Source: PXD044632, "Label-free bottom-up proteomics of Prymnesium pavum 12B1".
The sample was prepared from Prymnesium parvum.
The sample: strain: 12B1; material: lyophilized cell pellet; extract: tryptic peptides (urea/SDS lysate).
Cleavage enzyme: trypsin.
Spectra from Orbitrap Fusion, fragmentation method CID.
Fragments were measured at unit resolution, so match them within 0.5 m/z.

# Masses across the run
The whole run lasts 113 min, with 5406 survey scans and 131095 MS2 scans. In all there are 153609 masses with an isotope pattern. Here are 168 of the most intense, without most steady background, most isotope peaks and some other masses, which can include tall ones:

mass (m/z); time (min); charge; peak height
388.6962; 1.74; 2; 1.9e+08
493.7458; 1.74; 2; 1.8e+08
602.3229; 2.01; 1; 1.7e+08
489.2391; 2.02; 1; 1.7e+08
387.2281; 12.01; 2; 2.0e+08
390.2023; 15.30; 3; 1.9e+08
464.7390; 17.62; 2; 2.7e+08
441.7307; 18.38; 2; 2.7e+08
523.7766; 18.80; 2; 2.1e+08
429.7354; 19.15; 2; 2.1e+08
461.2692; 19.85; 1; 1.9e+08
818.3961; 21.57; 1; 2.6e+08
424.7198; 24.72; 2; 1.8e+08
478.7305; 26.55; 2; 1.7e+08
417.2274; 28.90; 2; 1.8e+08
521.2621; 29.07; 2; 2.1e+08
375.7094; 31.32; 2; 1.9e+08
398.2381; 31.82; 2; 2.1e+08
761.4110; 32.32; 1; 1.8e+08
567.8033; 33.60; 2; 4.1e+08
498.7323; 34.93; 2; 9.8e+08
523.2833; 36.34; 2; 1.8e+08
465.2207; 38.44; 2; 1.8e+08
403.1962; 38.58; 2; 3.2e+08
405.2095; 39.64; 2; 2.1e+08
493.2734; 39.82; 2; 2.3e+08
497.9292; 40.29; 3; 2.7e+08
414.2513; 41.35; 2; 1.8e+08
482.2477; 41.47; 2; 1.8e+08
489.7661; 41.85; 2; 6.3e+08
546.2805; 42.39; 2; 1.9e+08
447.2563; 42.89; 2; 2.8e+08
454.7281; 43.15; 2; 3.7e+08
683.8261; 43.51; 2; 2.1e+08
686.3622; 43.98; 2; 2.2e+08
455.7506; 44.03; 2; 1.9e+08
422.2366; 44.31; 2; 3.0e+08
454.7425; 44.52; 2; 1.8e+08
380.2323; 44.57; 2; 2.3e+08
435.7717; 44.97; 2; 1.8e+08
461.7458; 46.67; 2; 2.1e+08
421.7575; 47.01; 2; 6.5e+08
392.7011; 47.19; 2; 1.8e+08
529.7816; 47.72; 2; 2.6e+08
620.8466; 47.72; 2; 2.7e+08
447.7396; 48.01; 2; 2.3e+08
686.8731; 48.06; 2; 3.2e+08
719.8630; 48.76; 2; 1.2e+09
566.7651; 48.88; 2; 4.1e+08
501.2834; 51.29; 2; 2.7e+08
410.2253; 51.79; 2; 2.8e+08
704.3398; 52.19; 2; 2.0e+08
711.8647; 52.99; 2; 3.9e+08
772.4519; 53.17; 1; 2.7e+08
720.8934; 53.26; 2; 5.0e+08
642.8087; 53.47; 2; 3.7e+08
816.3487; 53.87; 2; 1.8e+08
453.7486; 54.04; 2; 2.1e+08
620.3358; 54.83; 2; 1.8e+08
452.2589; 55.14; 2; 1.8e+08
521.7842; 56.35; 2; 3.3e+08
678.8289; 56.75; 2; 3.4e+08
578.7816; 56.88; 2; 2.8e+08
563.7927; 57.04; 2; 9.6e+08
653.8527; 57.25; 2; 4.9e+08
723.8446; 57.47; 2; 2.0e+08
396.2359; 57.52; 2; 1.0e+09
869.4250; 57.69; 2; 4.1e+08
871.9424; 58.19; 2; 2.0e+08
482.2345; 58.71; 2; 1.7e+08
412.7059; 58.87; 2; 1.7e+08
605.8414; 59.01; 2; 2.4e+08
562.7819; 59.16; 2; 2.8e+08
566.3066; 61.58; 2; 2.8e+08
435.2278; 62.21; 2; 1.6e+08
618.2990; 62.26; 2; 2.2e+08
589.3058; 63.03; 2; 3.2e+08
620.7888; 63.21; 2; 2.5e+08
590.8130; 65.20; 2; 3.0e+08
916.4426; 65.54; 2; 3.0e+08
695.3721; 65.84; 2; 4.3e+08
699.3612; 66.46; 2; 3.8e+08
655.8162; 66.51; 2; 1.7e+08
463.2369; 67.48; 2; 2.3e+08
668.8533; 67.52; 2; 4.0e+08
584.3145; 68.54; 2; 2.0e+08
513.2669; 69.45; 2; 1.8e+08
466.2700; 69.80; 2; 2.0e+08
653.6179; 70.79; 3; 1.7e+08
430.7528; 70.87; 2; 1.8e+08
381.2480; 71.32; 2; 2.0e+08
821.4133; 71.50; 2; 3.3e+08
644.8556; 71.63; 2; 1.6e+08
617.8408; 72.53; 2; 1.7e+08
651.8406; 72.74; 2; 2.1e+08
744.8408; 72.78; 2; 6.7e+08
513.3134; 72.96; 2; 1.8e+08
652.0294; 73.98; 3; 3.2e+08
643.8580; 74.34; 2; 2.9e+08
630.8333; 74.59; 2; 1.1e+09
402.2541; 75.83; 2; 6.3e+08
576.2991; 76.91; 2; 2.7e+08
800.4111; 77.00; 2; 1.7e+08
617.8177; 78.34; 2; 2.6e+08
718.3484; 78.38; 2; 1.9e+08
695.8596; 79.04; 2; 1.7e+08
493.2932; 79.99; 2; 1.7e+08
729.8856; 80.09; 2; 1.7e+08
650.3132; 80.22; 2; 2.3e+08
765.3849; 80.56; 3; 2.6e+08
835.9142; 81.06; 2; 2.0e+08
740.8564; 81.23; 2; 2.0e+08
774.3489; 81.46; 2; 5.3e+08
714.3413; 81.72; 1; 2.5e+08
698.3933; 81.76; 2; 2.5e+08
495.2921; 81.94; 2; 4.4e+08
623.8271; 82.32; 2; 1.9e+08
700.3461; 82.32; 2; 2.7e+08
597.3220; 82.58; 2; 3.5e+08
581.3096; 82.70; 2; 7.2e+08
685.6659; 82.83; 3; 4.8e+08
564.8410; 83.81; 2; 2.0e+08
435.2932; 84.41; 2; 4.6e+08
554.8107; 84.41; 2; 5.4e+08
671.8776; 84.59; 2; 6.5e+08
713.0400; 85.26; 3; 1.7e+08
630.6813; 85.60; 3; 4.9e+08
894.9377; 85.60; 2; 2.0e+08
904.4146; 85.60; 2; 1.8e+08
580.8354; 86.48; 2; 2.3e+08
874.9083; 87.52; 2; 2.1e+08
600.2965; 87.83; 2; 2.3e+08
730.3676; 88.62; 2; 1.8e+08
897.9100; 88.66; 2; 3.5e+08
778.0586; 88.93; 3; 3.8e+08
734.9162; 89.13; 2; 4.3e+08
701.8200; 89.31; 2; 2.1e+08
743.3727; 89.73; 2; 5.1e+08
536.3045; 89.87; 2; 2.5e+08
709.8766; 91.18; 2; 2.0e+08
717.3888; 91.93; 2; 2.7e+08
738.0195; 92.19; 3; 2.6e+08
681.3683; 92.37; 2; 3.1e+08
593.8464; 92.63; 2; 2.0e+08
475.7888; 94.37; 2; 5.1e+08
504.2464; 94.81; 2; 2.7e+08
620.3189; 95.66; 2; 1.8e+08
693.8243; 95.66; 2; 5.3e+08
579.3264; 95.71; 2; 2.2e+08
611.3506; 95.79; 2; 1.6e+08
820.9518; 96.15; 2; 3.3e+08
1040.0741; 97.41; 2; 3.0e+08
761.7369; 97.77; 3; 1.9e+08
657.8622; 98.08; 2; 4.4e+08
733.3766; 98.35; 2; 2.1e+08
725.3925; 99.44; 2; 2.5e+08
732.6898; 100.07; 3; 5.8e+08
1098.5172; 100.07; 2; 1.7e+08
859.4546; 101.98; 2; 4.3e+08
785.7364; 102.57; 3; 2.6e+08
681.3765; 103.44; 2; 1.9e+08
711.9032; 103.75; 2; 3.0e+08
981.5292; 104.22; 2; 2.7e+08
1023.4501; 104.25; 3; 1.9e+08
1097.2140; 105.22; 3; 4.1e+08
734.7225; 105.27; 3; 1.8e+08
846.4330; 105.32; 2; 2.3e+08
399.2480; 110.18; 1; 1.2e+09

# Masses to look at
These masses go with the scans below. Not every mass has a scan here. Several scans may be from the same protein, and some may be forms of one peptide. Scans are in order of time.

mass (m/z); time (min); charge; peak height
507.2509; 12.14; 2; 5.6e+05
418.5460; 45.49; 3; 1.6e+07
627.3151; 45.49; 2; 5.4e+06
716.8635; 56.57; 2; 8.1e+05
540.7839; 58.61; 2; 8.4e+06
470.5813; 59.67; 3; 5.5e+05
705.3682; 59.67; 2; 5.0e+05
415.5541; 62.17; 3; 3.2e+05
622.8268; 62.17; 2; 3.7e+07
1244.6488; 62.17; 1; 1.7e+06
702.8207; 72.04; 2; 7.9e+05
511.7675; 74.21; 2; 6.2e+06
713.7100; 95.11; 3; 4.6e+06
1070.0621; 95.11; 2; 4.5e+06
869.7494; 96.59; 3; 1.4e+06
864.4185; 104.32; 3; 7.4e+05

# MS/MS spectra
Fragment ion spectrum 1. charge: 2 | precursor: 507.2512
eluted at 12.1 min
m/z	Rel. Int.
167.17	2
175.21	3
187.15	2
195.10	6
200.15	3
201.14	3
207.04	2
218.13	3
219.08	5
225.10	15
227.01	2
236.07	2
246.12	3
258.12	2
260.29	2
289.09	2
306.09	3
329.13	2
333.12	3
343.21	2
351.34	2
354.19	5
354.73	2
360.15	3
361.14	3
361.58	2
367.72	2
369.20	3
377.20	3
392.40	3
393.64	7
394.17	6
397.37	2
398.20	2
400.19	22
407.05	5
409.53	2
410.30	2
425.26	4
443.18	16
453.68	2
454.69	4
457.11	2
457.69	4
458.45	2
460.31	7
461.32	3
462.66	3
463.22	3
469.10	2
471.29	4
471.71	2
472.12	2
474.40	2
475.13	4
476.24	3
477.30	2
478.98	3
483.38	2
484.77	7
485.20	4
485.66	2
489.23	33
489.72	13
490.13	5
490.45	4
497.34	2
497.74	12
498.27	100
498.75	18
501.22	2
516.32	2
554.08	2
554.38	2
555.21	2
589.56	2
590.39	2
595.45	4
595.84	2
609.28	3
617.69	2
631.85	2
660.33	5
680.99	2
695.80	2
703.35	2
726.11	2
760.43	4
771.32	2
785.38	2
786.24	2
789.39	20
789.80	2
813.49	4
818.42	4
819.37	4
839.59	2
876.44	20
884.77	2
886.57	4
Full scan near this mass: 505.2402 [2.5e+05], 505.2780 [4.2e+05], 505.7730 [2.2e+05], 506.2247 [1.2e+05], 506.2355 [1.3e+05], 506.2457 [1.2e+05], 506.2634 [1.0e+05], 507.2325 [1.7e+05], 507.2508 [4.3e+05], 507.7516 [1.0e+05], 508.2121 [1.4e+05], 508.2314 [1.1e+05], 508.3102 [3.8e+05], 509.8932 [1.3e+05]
Candidate: HSEAEATLR (0.99)
Peak annotations:
175.21,y1
225.10,b2
354.19,b3
425.26,b4
443.18,y4-NH3
460.31,y4
461.32,y4 isotope
498.27,prec-H2O++
660.33,y6
789.39,y7
876.44,y8

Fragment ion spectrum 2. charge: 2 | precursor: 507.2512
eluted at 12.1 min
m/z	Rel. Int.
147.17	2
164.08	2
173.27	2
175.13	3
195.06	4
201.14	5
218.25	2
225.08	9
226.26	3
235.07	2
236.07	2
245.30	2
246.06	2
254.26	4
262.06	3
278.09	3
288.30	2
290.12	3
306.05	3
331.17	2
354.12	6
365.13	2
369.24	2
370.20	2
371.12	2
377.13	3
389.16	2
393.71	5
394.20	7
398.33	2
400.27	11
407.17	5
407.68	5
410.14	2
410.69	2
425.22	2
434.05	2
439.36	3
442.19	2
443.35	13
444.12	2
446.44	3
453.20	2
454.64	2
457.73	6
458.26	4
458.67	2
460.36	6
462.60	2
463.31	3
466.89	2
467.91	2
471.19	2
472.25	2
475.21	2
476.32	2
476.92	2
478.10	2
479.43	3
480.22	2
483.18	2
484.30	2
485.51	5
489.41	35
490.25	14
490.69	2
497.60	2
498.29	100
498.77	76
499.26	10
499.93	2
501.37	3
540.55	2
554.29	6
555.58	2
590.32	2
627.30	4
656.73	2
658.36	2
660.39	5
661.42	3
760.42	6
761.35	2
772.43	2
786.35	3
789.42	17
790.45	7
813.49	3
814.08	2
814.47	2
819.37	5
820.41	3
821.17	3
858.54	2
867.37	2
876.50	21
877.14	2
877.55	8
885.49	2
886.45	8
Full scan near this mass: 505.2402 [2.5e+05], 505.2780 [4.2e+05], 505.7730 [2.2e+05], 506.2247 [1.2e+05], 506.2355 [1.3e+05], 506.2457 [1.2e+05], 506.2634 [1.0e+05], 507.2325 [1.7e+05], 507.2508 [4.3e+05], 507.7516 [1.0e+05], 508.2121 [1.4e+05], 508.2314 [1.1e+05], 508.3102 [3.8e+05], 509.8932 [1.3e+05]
Same precursor as scan 1 and at about the same time. The peaks in common include that scan's b2, b3, y1, y4, y6, y7 and y8.
Candidate: HSEAEATLR (0.99)
Peak annotations:
175.13,y1
225.08,b2
288.30,y2
354.12,b3
407.17,b4-H2O
443.35,y4-NH3
460.36,y4
498.29,prec-H2O++
554.29,b5
660.39,y6
789.42,y7
790.45,y7 isotope
876.50,y8

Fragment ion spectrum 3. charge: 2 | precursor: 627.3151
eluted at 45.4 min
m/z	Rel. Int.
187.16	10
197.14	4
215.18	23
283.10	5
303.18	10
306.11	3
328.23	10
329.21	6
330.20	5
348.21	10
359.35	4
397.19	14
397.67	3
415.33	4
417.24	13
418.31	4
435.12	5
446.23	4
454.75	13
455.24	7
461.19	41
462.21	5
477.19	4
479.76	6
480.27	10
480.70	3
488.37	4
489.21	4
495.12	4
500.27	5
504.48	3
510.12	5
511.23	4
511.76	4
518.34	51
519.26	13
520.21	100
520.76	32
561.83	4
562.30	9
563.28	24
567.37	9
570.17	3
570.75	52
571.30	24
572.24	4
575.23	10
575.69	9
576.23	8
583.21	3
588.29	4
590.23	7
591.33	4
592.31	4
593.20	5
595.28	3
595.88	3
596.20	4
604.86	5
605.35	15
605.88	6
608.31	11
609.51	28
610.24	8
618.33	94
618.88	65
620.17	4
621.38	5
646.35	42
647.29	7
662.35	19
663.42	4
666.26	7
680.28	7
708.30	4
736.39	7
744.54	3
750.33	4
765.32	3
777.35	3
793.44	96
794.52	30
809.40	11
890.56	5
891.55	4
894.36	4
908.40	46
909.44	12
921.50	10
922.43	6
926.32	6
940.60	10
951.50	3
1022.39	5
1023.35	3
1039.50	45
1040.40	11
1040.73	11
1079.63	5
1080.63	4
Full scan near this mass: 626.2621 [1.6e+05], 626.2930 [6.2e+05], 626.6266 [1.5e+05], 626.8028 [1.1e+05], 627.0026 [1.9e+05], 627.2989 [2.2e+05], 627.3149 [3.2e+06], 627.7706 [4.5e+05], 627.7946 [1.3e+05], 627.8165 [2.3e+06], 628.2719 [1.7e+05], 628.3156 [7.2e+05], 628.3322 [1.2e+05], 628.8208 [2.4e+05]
Candidate: LTMDFQTNKR (0.99)
Peak annotations:
187.16,a2
197.14,b2-H2O
215.18,b2
303.18,y2
328.23,b3-H2O
397.19,y6++
417.24,y3
418.31,y3 isotope
454.75,y7++
461.19,b4
462.21,b4 isotope
500.27,y4-H2O
518.34,y4
519.26,y4 isotope
520.21,y8++
570.75,y9++
590.23,b5-H2O
608.31,b5
618.33,prec-H2O++
646.35,y5
647.29,y5 isotope
708.30,a6
736.39,b6
793.44,y6
794.52,y6 isotope
809.40,a7
908.40,y7
909.44,y7 isotope
951.50,b8
1039.50,y8
1040.40,y8 isotope
1079.63,b9
1080.63,b9 isotope

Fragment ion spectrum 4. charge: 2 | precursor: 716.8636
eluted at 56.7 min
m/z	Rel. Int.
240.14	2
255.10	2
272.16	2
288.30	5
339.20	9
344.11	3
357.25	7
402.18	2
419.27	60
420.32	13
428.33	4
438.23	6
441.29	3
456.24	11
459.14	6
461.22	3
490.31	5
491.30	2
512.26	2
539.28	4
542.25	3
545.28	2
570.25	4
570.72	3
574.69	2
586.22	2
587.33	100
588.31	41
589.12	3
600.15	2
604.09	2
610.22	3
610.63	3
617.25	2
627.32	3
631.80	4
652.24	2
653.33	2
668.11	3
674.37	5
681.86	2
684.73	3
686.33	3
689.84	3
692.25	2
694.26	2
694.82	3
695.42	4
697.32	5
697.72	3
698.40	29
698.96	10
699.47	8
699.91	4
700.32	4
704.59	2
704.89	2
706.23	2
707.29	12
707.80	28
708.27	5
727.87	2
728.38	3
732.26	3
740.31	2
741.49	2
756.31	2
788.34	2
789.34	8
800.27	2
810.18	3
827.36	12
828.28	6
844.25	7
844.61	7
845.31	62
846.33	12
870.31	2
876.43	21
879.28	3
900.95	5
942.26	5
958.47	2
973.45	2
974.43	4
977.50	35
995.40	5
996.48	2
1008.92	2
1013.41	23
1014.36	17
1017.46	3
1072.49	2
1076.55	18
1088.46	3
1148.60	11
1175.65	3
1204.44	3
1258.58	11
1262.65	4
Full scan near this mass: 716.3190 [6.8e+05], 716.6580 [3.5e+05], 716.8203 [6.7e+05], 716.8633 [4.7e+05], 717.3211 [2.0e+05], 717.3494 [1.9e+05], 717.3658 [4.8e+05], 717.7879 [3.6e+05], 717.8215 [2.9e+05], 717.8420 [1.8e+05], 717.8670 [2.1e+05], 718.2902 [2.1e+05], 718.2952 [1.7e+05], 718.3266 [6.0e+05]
Candidate: AVSVVTSDEEQLR (0.99)
Peak annotations:
240.14,b3-H2O
288.30,y2
339.20,b4-H2O
357.25,b4
428.33,a5
438.23,b5-H2O
456.24,b5
545.28,y4
674.37,y5
707.80,prec-H2O++
741.49,b8-H2O
789.34,y6
876.43,y7
977.50,y8
1017.46,b10
1076.55,y9
1175.65,y10
1258.58,b12
1262.65,y11

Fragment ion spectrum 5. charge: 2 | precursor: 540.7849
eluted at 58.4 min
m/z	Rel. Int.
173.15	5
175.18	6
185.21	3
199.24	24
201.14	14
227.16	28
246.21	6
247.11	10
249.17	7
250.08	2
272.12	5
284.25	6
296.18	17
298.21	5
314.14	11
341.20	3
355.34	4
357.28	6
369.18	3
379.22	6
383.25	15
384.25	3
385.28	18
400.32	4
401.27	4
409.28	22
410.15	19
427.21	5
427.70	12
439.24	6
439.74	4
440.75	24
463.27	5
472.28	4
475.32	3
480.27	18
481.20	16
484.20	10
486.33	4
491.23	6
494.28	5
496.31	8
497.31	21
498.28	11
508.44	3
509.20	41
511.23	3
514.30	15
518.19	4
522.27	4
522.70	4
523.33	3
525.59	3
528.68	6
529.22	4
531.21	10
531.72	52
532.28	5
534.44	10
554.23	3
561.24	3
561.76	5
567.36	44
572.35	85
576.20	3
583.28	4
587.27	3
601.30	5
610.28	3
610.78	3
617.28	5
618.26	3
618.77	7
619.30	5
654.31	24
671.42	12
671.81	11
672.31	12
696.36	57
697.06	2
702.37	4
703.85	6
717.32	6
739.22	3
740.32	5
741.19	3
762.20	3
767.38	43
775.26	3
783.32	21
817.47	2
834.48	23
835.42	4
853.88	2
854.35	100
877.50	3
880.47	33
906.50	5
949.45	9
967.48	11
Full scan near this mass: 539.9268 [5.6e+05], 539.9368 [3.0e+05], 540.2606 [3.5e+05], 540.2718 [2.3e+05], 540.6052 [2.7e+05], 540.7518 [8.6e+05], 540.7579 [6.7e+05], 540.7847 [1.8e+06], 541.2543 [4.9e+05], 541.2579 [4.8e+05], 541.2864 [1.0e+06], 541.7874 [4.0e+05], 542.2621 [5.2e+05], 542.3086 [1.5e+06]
Candidate: LSLAESAYAR (0.99)
Peak annotations:
173.15,a2
175.18,y1
201.14,b2
246.21,y2
296.18,b3-H2O
314.14,b3
357.28,a4
385.28,b4
409.28,y3
440.75,y8++
463.27,y4-NH3
480.27,y4
484.20,y9++
486.33,a5
496.31,b5-H2O
514.30,b5
531.72,prec-H2O++
567.36,y5
583.28,b6-H2O
601.30,b6
654.31,b7-H2O
672.31,b7
696.36,y6
767.38,y7
817.47,b8-H2O
880.47,y8
906.50,b9
949.45,y9-H2O
967.48,y9

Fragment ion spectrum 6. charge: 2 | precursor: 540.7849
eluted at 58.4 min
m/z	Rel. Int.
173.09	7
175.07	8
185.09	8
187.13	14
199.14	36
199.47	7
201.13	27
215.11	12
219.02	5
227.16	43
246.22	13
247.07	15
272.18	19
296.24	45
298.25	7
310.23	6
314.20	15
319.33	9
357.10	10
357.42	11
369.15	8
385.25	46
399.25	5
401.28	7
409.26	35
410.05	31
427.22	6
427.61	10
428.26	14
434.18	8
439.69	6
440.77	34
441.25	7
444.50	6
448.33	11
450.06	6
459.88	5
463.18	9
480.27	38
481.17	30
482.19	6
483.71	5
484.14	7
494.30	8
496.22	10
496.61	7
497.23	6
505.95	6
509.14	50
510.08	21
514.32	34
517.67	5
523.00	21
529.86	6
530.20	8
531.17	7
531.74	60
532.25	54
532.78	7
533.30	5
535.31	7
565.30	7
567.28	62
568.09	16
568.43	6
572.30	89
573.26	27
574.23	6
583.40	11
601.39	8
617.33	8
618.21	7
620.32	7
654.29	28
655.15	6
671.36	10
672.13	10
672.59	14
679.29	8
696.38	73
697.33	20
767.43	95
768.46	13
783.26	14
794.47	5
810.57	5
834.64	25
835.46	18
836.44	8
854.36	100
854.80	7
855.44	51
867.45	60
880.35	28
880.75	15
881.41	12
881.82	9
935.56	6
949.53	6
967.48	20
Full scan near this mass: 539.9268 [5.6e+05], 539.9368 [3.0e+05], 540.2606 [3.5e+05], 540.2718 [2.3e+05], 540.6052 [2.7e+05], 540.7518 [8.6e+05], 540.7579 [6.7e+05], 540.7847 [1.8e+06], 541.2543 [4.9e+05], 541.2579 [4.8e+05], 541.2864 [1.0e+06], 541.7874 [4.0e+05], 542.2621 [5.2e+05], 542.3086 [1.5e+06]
Same precursor as scan 5 and at about the same time. Recurring here: that scan's y3, y4, y5, y6, y7, y8, y8++ and y9.
Candidate: LSLAESAYAR (0.99)
Peak annotations:
173.09,a2
175.07,y1
201.13,b2
246.22,y2
296.24,b3-H2O
314.20,b3
385.25,b4
409.26,y3
440.77,y8++
480.27,y4
496.22,b5-H2O
514.32,b5
531.74,prec-H2O++
567.28,y5
568.09,y5 isotope
583.40,b6-H2O
601.39,b6
654.29,b7-H2O
655.15,b7-H2O isotope
679.29,y6-NH3
696.38,y6
697.33,y6 isotope
767.43,y7
768.46,y7 isotope
880.35,y8
949.53,y9-H2O
967.48,y9

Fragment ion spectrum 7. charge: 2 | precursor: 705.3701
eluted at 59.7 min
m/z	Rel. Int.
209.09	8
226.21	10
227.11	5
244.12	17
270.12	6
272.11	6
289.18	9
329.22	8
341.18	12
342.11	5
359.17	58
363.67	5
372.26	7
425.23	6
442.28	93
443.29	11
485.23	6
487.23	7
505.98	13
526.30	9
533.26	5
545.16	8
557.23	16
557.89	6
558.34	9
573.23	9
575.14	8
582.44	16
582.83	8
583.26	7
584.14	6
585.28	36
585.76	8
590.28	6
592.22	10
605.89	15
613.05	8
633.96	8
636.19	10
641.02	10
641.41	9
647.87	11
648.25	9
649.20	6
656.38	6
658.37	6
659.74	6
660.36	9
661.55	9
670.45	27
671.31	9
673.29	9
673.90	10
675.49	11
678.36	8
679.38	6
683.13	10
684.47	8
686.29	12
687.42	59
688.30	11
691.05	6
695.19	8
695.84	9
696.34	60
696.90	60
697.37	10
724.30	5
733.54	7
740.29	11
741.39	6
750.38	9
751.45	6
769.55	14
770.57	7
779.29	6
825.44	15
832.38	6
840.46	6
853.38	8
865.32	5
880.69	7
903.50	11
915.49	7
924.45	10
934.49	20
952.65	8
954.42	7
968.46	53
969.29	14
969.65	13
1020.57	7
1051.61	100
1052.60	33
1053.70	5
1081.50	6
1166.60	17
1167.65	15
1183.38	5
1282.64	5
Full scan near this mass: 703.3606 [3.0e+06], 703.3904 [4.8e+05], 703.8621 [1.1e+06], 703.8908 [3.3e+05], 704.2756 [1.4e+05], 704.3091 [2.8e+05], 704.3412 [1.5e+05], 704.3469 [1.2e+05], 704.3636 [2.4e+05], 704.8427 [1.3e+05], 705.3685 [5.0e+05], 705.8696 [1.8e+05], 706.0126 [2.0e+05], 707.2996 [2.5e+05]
Candidate: DKDPNAVIDLGPR (0.99)
Peak annotations:
226.21,b2-H2O
244.12,b2
272.11,y2
329.22,y3
341.18,b3-H2O
359.17,b3
425.23,y4-NH3
442.28,y4
443.29,y4 isotope
526.30,y10++
557.23,y5
641.41,b6
647.87,y12++
670.45,y6
671.31,y6 isotope
696.34,prec-H2O++
740.29,b7
741.39,b7 isotope
769.55,y7
770.57,y7 isotope
825.44,a8
840.46,y8
853.38,b8
968.46,b9
969.29,b9 isotope
1051.61,y10
1052.60,y10 isotope
1081.50,b10
1166.60,y11
1167.65,y11 isotope

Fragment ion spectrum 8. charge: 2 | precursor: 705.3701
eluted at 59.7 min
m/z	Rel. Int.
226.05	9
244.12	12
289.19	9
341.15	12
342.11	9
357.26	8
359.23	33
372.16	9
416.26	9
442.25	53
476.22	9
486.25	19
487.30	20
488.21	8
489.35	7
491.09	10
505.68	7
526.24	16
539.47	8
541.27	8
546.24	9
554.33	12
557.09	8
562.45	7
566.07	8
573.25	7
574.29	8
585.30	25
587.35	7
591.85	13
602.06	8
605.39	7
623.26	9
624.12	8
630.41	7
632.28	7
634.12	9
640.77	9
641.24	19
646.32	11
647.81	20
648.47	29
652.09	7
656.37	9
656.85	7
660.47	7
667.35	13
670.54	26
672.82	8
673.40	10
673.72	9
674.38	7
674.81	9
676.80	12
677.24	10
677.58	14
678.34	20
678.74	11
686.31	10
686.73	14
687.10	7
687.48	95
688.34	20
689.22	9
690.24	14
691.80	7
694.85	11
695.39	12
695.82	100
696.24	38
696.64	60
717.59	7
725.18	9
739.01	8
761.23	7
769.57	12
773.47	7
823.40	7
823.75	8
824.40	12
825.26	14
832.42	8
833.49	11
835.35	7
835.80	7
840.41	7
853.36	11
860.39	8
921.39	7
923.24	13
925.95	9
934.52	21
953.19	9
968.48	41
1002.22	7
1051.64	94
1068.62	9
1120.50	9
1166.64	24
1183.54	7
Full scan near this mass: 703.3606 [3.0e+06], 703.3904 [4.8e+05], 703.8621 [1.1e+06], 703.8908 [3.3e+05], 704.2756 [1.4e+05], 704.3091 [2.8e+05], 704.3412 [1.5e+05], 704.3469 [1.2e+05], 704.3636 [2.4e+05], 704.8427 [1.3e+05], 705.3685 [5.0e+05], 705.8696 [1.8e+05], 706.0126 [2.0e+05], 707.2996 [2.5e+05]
The same precursor as scan 7 and at about the same time. Shared peaks include scan 7's b6, b9, y4, y6, y7, y8, y10 and y11.
Candidate: DKDPNAVIDLGPR (0.99)
Peak annotations:
226.05,b2-H2O
244.12,b2
341.15,b3-H2O
359.23,b3
442.25,y4
623.26,b6-H2O
641.24,b6
670.54,y6
696.24,prec-H2O++
769.57,y7
823.40,y8-NH3
840.41,y8
968.48,b9
1051.64,y10
1120.50,b11-H2O
1166.64,y11

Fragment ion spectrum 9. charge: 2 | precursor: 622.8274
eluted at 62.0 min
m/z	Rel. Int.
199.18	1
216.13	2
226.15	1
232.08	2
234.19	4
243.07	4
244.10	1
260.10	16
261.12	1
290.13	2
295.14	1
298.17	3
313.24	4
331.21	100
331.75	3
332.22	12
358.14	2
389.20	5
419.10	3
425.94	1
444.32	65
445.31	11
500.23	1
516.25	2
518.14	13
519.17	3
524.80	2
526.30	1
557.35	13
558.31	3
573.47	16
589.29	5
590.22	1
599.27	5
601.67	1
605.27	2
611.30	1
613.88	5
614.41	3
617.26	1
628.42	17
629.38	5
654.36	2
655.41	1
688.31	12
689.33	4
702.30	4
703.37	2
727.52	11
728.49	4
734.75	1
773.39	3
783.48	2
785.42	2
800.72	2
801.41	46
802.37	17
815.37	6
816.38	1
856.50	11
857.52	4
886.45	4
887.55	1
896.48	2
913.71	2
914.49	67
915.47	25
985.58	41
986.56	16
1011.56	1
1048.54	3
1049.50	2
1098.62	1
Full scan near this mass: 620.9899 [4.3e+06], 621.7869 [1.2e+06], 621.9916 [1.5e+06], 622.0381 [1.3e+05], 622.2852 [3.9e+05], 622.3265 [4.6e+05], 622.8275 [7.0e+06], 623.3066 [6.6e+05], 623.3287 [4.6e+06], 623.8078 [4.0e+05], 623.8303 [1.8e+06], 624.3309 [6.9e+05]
Candidate: VC(cam)EEVAIIPSK (0.99)
Peak annotations:
234.19,y2
243.07,b2-NH3
260.10,b2
313.24,y3-H2O
331.21,y3
389.20,b3
444.32,y4
445.31,y4 isotope
518.14,b4
519.17,b4 isotope
557.35,y5
558.31,y5 isotope
573.47,y10++
589.29,a5
599.27,b5-H2O
613.88,prec-H2O++
628.42,y6
629.38,y6 isotope
688.31,b6
689.33,b6 isotope
727.52,y7
728.49,y7 isotope
773.39,a7
801.41,b7
802.37,b7 isotope
856.50,y8
857.52,y8 isotope
886.45,a8
914.49,b8
915.47,b8 isotope
985.58,y9
986.56,y9 isotope
1011.56,b9

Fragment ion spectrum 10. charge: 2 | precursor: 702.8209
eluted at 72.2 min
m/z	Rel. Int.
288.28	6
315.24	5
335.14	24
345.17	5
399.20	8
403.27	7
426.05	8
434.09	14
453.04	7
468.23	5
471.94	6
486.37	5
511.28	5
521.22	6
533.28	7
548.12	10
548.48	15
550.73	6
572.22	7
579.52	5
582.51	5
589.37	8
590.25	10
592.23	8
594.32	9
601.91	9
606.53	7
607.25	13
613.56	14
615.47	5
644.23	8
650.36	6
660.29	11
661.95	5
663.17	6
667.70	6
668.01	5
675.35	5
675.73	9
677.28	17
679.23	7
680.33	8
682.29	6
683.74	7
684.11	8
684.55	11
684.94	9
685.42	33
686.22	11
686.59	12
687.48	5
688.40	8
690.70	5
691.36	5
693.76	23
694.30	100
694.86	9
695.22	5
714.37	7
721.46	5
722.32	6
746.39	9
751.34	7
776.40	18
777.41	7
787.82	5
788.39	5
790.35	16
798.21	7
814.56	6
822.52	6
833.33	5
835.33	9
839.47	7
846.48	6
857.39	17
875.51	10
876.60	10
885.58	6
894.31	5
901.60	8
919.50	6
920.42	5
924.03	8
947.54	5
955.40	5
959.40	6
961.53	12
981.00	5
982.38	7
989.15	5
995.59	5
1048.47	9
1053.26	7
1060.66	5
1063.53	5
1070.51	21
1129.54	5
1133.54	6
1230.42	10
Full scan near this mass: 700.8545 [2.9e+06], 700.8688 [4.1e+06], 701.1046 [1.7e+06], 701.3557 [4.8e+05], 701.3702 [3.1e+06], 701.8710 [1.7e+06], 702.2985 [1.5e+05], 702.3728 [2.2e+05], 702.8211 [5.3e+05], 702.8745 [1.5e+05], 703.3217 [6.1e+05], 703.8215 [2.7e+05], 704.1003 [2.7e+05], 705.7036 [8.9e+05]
Candidate: AGVEEELENVC(cam)R (0.99)
Peak annotations:
335.14,y2
434.09,y3
468.23,b5-H2O
548.12,y4
660.29,y5-NH3
677.28,y5
694.30,prec-H2O++
790.35,y6
857.39,b8
919.50,y7
1048.47,y8
1070.51,b10
1230.42,b11

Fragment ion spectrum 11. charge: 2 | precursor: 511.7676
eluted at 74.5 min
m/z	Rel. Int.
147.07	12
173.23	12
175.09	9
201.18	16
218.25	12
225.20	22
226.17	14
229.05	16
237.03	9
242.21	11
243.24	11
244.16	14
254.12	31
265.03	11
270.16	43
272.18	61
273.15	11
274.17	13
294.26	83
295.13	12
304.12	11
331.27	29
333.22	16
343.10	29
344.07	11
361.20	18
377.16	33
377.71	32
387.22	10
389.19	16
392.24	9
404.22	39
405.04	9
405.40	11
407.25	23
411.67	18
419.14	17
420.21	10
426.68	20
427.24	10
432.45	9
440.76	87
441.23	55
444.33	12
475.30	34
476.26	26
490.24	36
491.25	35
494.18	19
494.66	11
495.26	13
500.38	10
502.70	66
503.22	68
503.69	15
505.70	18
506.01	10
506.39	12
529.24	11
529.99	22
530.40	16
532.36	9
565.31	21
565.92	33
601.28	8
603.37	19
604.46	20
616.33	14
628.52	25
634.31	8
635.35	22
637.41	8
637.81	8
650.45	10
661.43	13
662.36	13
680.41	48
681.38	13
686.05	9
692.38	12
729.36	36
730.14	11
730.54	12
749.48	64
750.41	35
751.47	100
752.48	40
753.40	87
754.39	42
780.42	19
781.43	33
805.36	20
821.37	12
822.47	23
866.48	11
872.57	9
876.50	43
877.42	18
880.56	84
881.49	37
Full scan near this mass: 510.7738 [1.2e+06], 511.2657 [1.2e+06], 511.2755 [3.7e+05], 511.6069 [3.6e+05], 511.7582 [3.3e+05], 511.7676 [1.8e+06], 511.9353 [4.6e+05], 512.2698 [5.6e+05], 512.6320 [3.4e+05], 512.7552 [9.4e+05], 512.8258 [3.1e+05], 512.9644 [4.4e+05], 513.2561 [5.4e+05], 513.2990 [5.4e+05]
Candidate: AAMDQVLFK (0.99)
Peak annotations:
274.17,b3
294.26,y2
389.19,b4
407.25,y3
440.76,y7++
503.22,prec-H2O++
506.39,y4
616.33,b6
729.36,b7
749.48,y6
750.41,y6 isotope
876.50,b8
877.42,b8 isotope
880.56,y7
881.49,y7 isotope

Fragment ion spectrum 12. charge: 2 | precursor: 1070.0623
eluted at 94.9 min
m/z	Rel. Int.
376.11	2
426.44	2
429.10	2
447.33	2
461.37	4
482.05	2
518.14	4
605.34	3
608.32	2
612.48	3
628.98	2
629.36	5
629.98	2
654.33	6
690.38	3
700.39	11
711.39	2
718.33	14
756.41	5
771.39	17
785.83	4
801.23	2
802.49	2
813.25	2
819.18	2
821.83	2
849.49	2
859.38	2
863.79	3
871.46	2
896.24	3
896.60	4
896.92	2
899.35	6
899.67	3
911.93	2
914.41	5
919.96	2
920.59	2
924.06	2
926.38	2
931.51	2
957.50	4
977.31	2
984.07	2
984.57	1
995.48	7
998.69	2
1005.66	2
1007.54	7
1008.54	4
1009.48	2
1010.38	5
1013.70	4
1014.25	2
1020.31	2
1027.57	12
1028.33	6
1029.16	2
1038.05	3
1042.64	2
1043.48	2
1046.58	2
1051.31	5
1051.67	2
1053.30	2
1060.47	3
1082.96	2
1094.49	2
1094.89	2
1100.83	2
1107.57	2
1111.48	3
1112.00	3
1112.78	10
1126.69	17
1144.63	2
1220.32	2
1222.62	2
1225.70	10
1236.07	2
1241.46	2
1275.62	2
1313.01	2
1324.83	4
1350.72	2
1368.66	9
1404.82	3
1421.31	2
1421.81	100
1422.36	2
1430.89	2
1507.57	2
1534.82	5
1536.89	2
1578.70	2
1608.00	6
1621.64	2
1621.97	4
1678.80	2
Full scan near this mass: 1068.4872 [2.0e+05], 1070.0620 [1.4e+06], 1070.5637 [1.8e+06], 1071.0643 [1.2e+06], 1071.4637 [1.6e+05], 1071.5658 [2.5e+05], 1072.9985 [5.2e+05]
Candidate: ALDM(ox)ASLPVVVQQPAAAGAWK (0.99)
Peak annotations:
461.37,y4
518.14,b5
605.34,b6
690.38,a7
700.39,b7-H2O
718.33,b7
771.39,y8
896.60,b9-H2O
899.35,y9
914.41,b9
920.59,y18++
995.48,b10-H2O
1013.70,b10
1027.57,y10
1094.49,b11-H2O
1112.78,b11
1126.69,y11
1225.70,y12
1324.83,y13
1368.66,b13
1404.82,y14-NH3
1421.81,y14
1534.82,y15
1536.89,b15
1608.00,b16
1621.97,y16
1678.80,b17

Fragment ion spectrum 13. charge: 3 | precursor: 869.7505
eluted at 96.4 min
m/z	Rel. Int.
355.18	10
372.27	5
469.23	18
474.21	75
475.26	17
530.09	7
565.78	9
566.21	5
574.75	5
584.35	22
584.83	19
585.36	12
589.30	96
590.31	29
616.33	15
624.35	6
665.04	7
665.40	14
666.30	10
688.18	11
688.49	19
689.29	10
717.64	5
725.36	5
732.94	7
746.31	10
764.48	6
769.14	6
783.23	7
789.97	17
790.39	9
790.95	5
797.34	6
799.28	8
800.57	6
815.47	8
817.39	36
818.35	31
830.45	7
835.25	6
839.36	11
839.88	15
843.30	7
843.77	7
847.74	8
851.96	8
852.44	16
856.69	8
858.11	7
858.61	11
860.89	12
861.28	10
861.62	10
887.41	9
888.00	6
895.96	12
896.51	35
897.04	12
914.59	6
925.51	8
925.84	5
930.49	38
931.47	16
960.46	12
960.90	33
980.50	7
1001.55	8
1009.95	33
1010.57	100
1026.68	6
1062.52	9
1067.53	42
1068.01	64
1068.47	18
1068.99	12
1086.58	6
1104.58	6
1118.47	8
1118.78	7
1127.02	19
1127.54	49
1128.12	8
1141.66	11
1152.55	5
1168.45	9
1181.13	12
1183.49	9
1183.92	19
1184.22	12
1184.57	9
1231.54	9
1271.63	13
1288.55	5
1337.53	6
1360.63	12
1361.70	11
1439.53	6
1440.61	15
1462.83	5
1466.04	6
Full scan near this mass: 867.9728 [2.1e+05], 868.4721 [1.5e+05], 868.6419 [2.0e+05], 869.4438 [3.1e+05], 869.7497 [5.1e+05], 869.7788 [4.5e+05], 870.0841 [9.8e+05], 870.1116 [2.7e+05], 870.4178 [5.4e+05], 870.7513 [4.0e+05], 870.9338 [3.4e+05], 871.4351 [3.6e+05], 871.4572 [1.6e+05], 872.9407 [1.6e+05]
Candidate: RM(ox)DFVPEVSAVDTDVIEVDPETK (0.99)
Peak annotations:
474.21,y4
475.26,y4 isotope
566.21,b4
574.75,b10++
589.30,y5
590.31,y5 isotope
624.35,b11++
665.40,b5
688.49,y6
789.97,b14++
817.39,y7
830.45,b15-H2O++
839.88,b15++
895.96,b16++
930.49,y8
931.47,y8 isotope
960.90,b17++
1009.95,b18++
1067.53,b19++
1127.54,y10-NH3
1152.55,y21++
1231.54,b22++
1360.63,y12
1361.70,y12 isotope

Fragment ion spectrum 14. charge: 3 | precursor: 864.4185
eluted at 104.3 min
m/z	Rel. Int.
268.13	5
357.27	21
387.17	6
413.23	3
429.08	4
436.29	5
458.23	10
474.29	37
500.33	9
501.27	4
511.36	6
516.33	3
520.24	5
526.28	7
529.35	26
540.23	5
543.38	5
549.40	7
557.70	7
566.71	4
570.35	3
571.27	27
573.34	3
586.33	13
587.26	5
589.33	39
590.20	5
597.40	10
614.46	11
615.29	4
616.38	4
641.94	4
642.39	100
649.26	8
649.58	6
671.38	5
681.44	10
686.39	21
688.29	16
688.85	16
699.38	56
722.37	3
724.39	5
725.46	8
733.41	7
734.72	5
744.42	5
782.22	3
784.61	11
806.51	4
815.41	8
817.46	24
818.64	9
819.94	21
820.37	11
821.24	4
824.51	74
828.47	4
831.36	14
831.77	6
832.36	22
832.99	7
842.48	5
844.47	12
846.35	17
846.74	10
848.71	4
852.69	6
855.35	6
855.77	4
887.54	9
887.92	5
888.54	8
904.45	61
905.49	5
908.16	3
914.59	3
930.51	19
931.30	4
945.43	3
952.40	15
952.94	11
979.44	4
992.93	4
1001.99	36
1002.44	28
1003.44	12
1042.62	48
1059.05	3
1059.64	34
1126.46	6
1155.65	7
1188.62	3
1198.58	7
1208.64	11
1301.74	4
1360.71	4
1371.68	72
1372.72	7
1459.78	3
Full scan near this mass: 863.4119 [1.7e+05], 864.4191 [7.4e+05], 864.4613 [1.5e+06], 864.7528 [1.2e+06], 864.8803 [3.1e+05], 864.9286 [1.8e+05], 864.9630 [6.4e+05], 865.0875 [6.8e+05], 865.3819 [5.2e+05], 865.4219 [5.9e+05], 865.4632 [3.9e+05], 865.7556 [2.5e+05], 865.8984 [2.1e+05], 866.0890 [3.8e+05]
Compared with scan 13, this peptide measures about 16.00 Da lighter. Recurring here: scan 13's y4, y5, y6, y7, y8 and y12. Moved by the same mass, divided by the ion's charge: scan 13's b5 to 649.26, b11++ to 616.38, b16++ to 887.92, b17++ to 952.40, b18++ to 1001.99.
Candidate: RMDFVPEVSAVDTDVIEVDPETK (0.90)
Peak annotations:
474.29,y4
571.27,y5-H2O
589.33,y5
590.20,y5 isotope
614.46,y11-H2O++
616.38,b11++
649.26,b5
671.38,y6-NH3
688.29,y6
724.39,b13++
817.46,y7
818.64,y7 isotope
831.36,b15++
887.92,b16++
930.51,y8
952.40,b17++
1001.99,b18++
1059.64,b19++
1360.71,y12
1459.78,y13

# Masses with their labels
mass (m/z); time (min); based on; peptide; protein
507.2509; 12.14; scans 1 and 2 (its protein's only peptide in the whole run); HSEAEATLR; Major facilitator superfamily (MFS) profile domain-containing protein (A0AB34J4H7) (rests on one peptide)
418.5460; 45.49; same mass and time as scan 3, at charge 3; LTMDFQTNKR; 40S ribosomal protein S17 (A0AB34IVW9)
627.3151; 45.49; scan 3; LTMDFQTNKR; 40S ribosomal protein S17 (A0AB34IVW9)
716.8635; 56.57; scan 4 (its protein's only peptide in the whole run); AVSVVTSDEEQLR; RNA helicase (A0AB34JC04) (rests on one peptide)
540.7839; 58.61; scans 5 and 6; LSLAESAYAR; cGMP-dependent protein kinase (A0AB34IRN6)
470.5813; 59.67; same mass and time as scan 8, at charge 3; DKDPNAVIDLGPR; C3H1-type domain-containing protein (A0AB34IT33)
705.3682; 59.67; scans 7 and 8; DKDPNAVIDLGPR; C3H1-type domain-containing protein (A0AB34IT33)
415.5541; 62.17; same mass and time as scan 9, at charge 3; VC(cam)EEVAIIPSK; 40S ribosomal protein S17 (A0AB34IVW9)
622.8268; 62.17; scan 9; VC(cam)EEVAIIPSK; 40S ribosomal protein S17 (A0AB34IVW9)
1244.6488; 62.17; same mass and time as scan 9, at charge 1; VC(cam)EEVAIIPSK; 40S ribosomal protein S17 (A0AB34IVW9)
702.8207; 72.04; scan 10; AGVEEELENVC(cam)R; Uncharacterized protein (A0AB34JL73)
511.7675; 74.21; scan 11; AAMDQVLFK; C3H1-type domain-containing protein (A0AB34IT33)
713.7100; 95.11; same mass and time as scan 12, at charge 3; ALDM(ox)ASLPVVVQQPAAAGAWK; 40S ribosomal protein S17 (A0AB34IVW9)
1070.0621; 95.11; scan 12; ALDM(ox)ASLPVVVQQPAAAGAWK; 40S ribosomal protein S17 (A0AB34IVW9)
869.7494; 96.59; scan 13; RM(ox)DFVPEVSAVDTDVIEVDPETK; 40S ribosomal protein S17 (A0AB34IVW9)
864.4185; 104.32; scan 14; RMDFVPEVSAVDTDVIEVDPETK; 40S ribosomal protein S17 (A0AB34IVW9)

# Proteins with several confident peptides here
- Scans 3, 9, 12, 13 and 14: 4 peptides of 40S ribosomal protein S17 (AB1Y20_008200, A0AB34IVW9). These scans cover residues 70-90, 127-149 and 154-174 of its 185 residues.
- Scans 7, 8 and 11: 2 peptides of C3H1-type domain-containing protein (AB1Y20_010883, A0AB34IT33). These scans cover residues 63-71 and 186-198 of its 358 residues.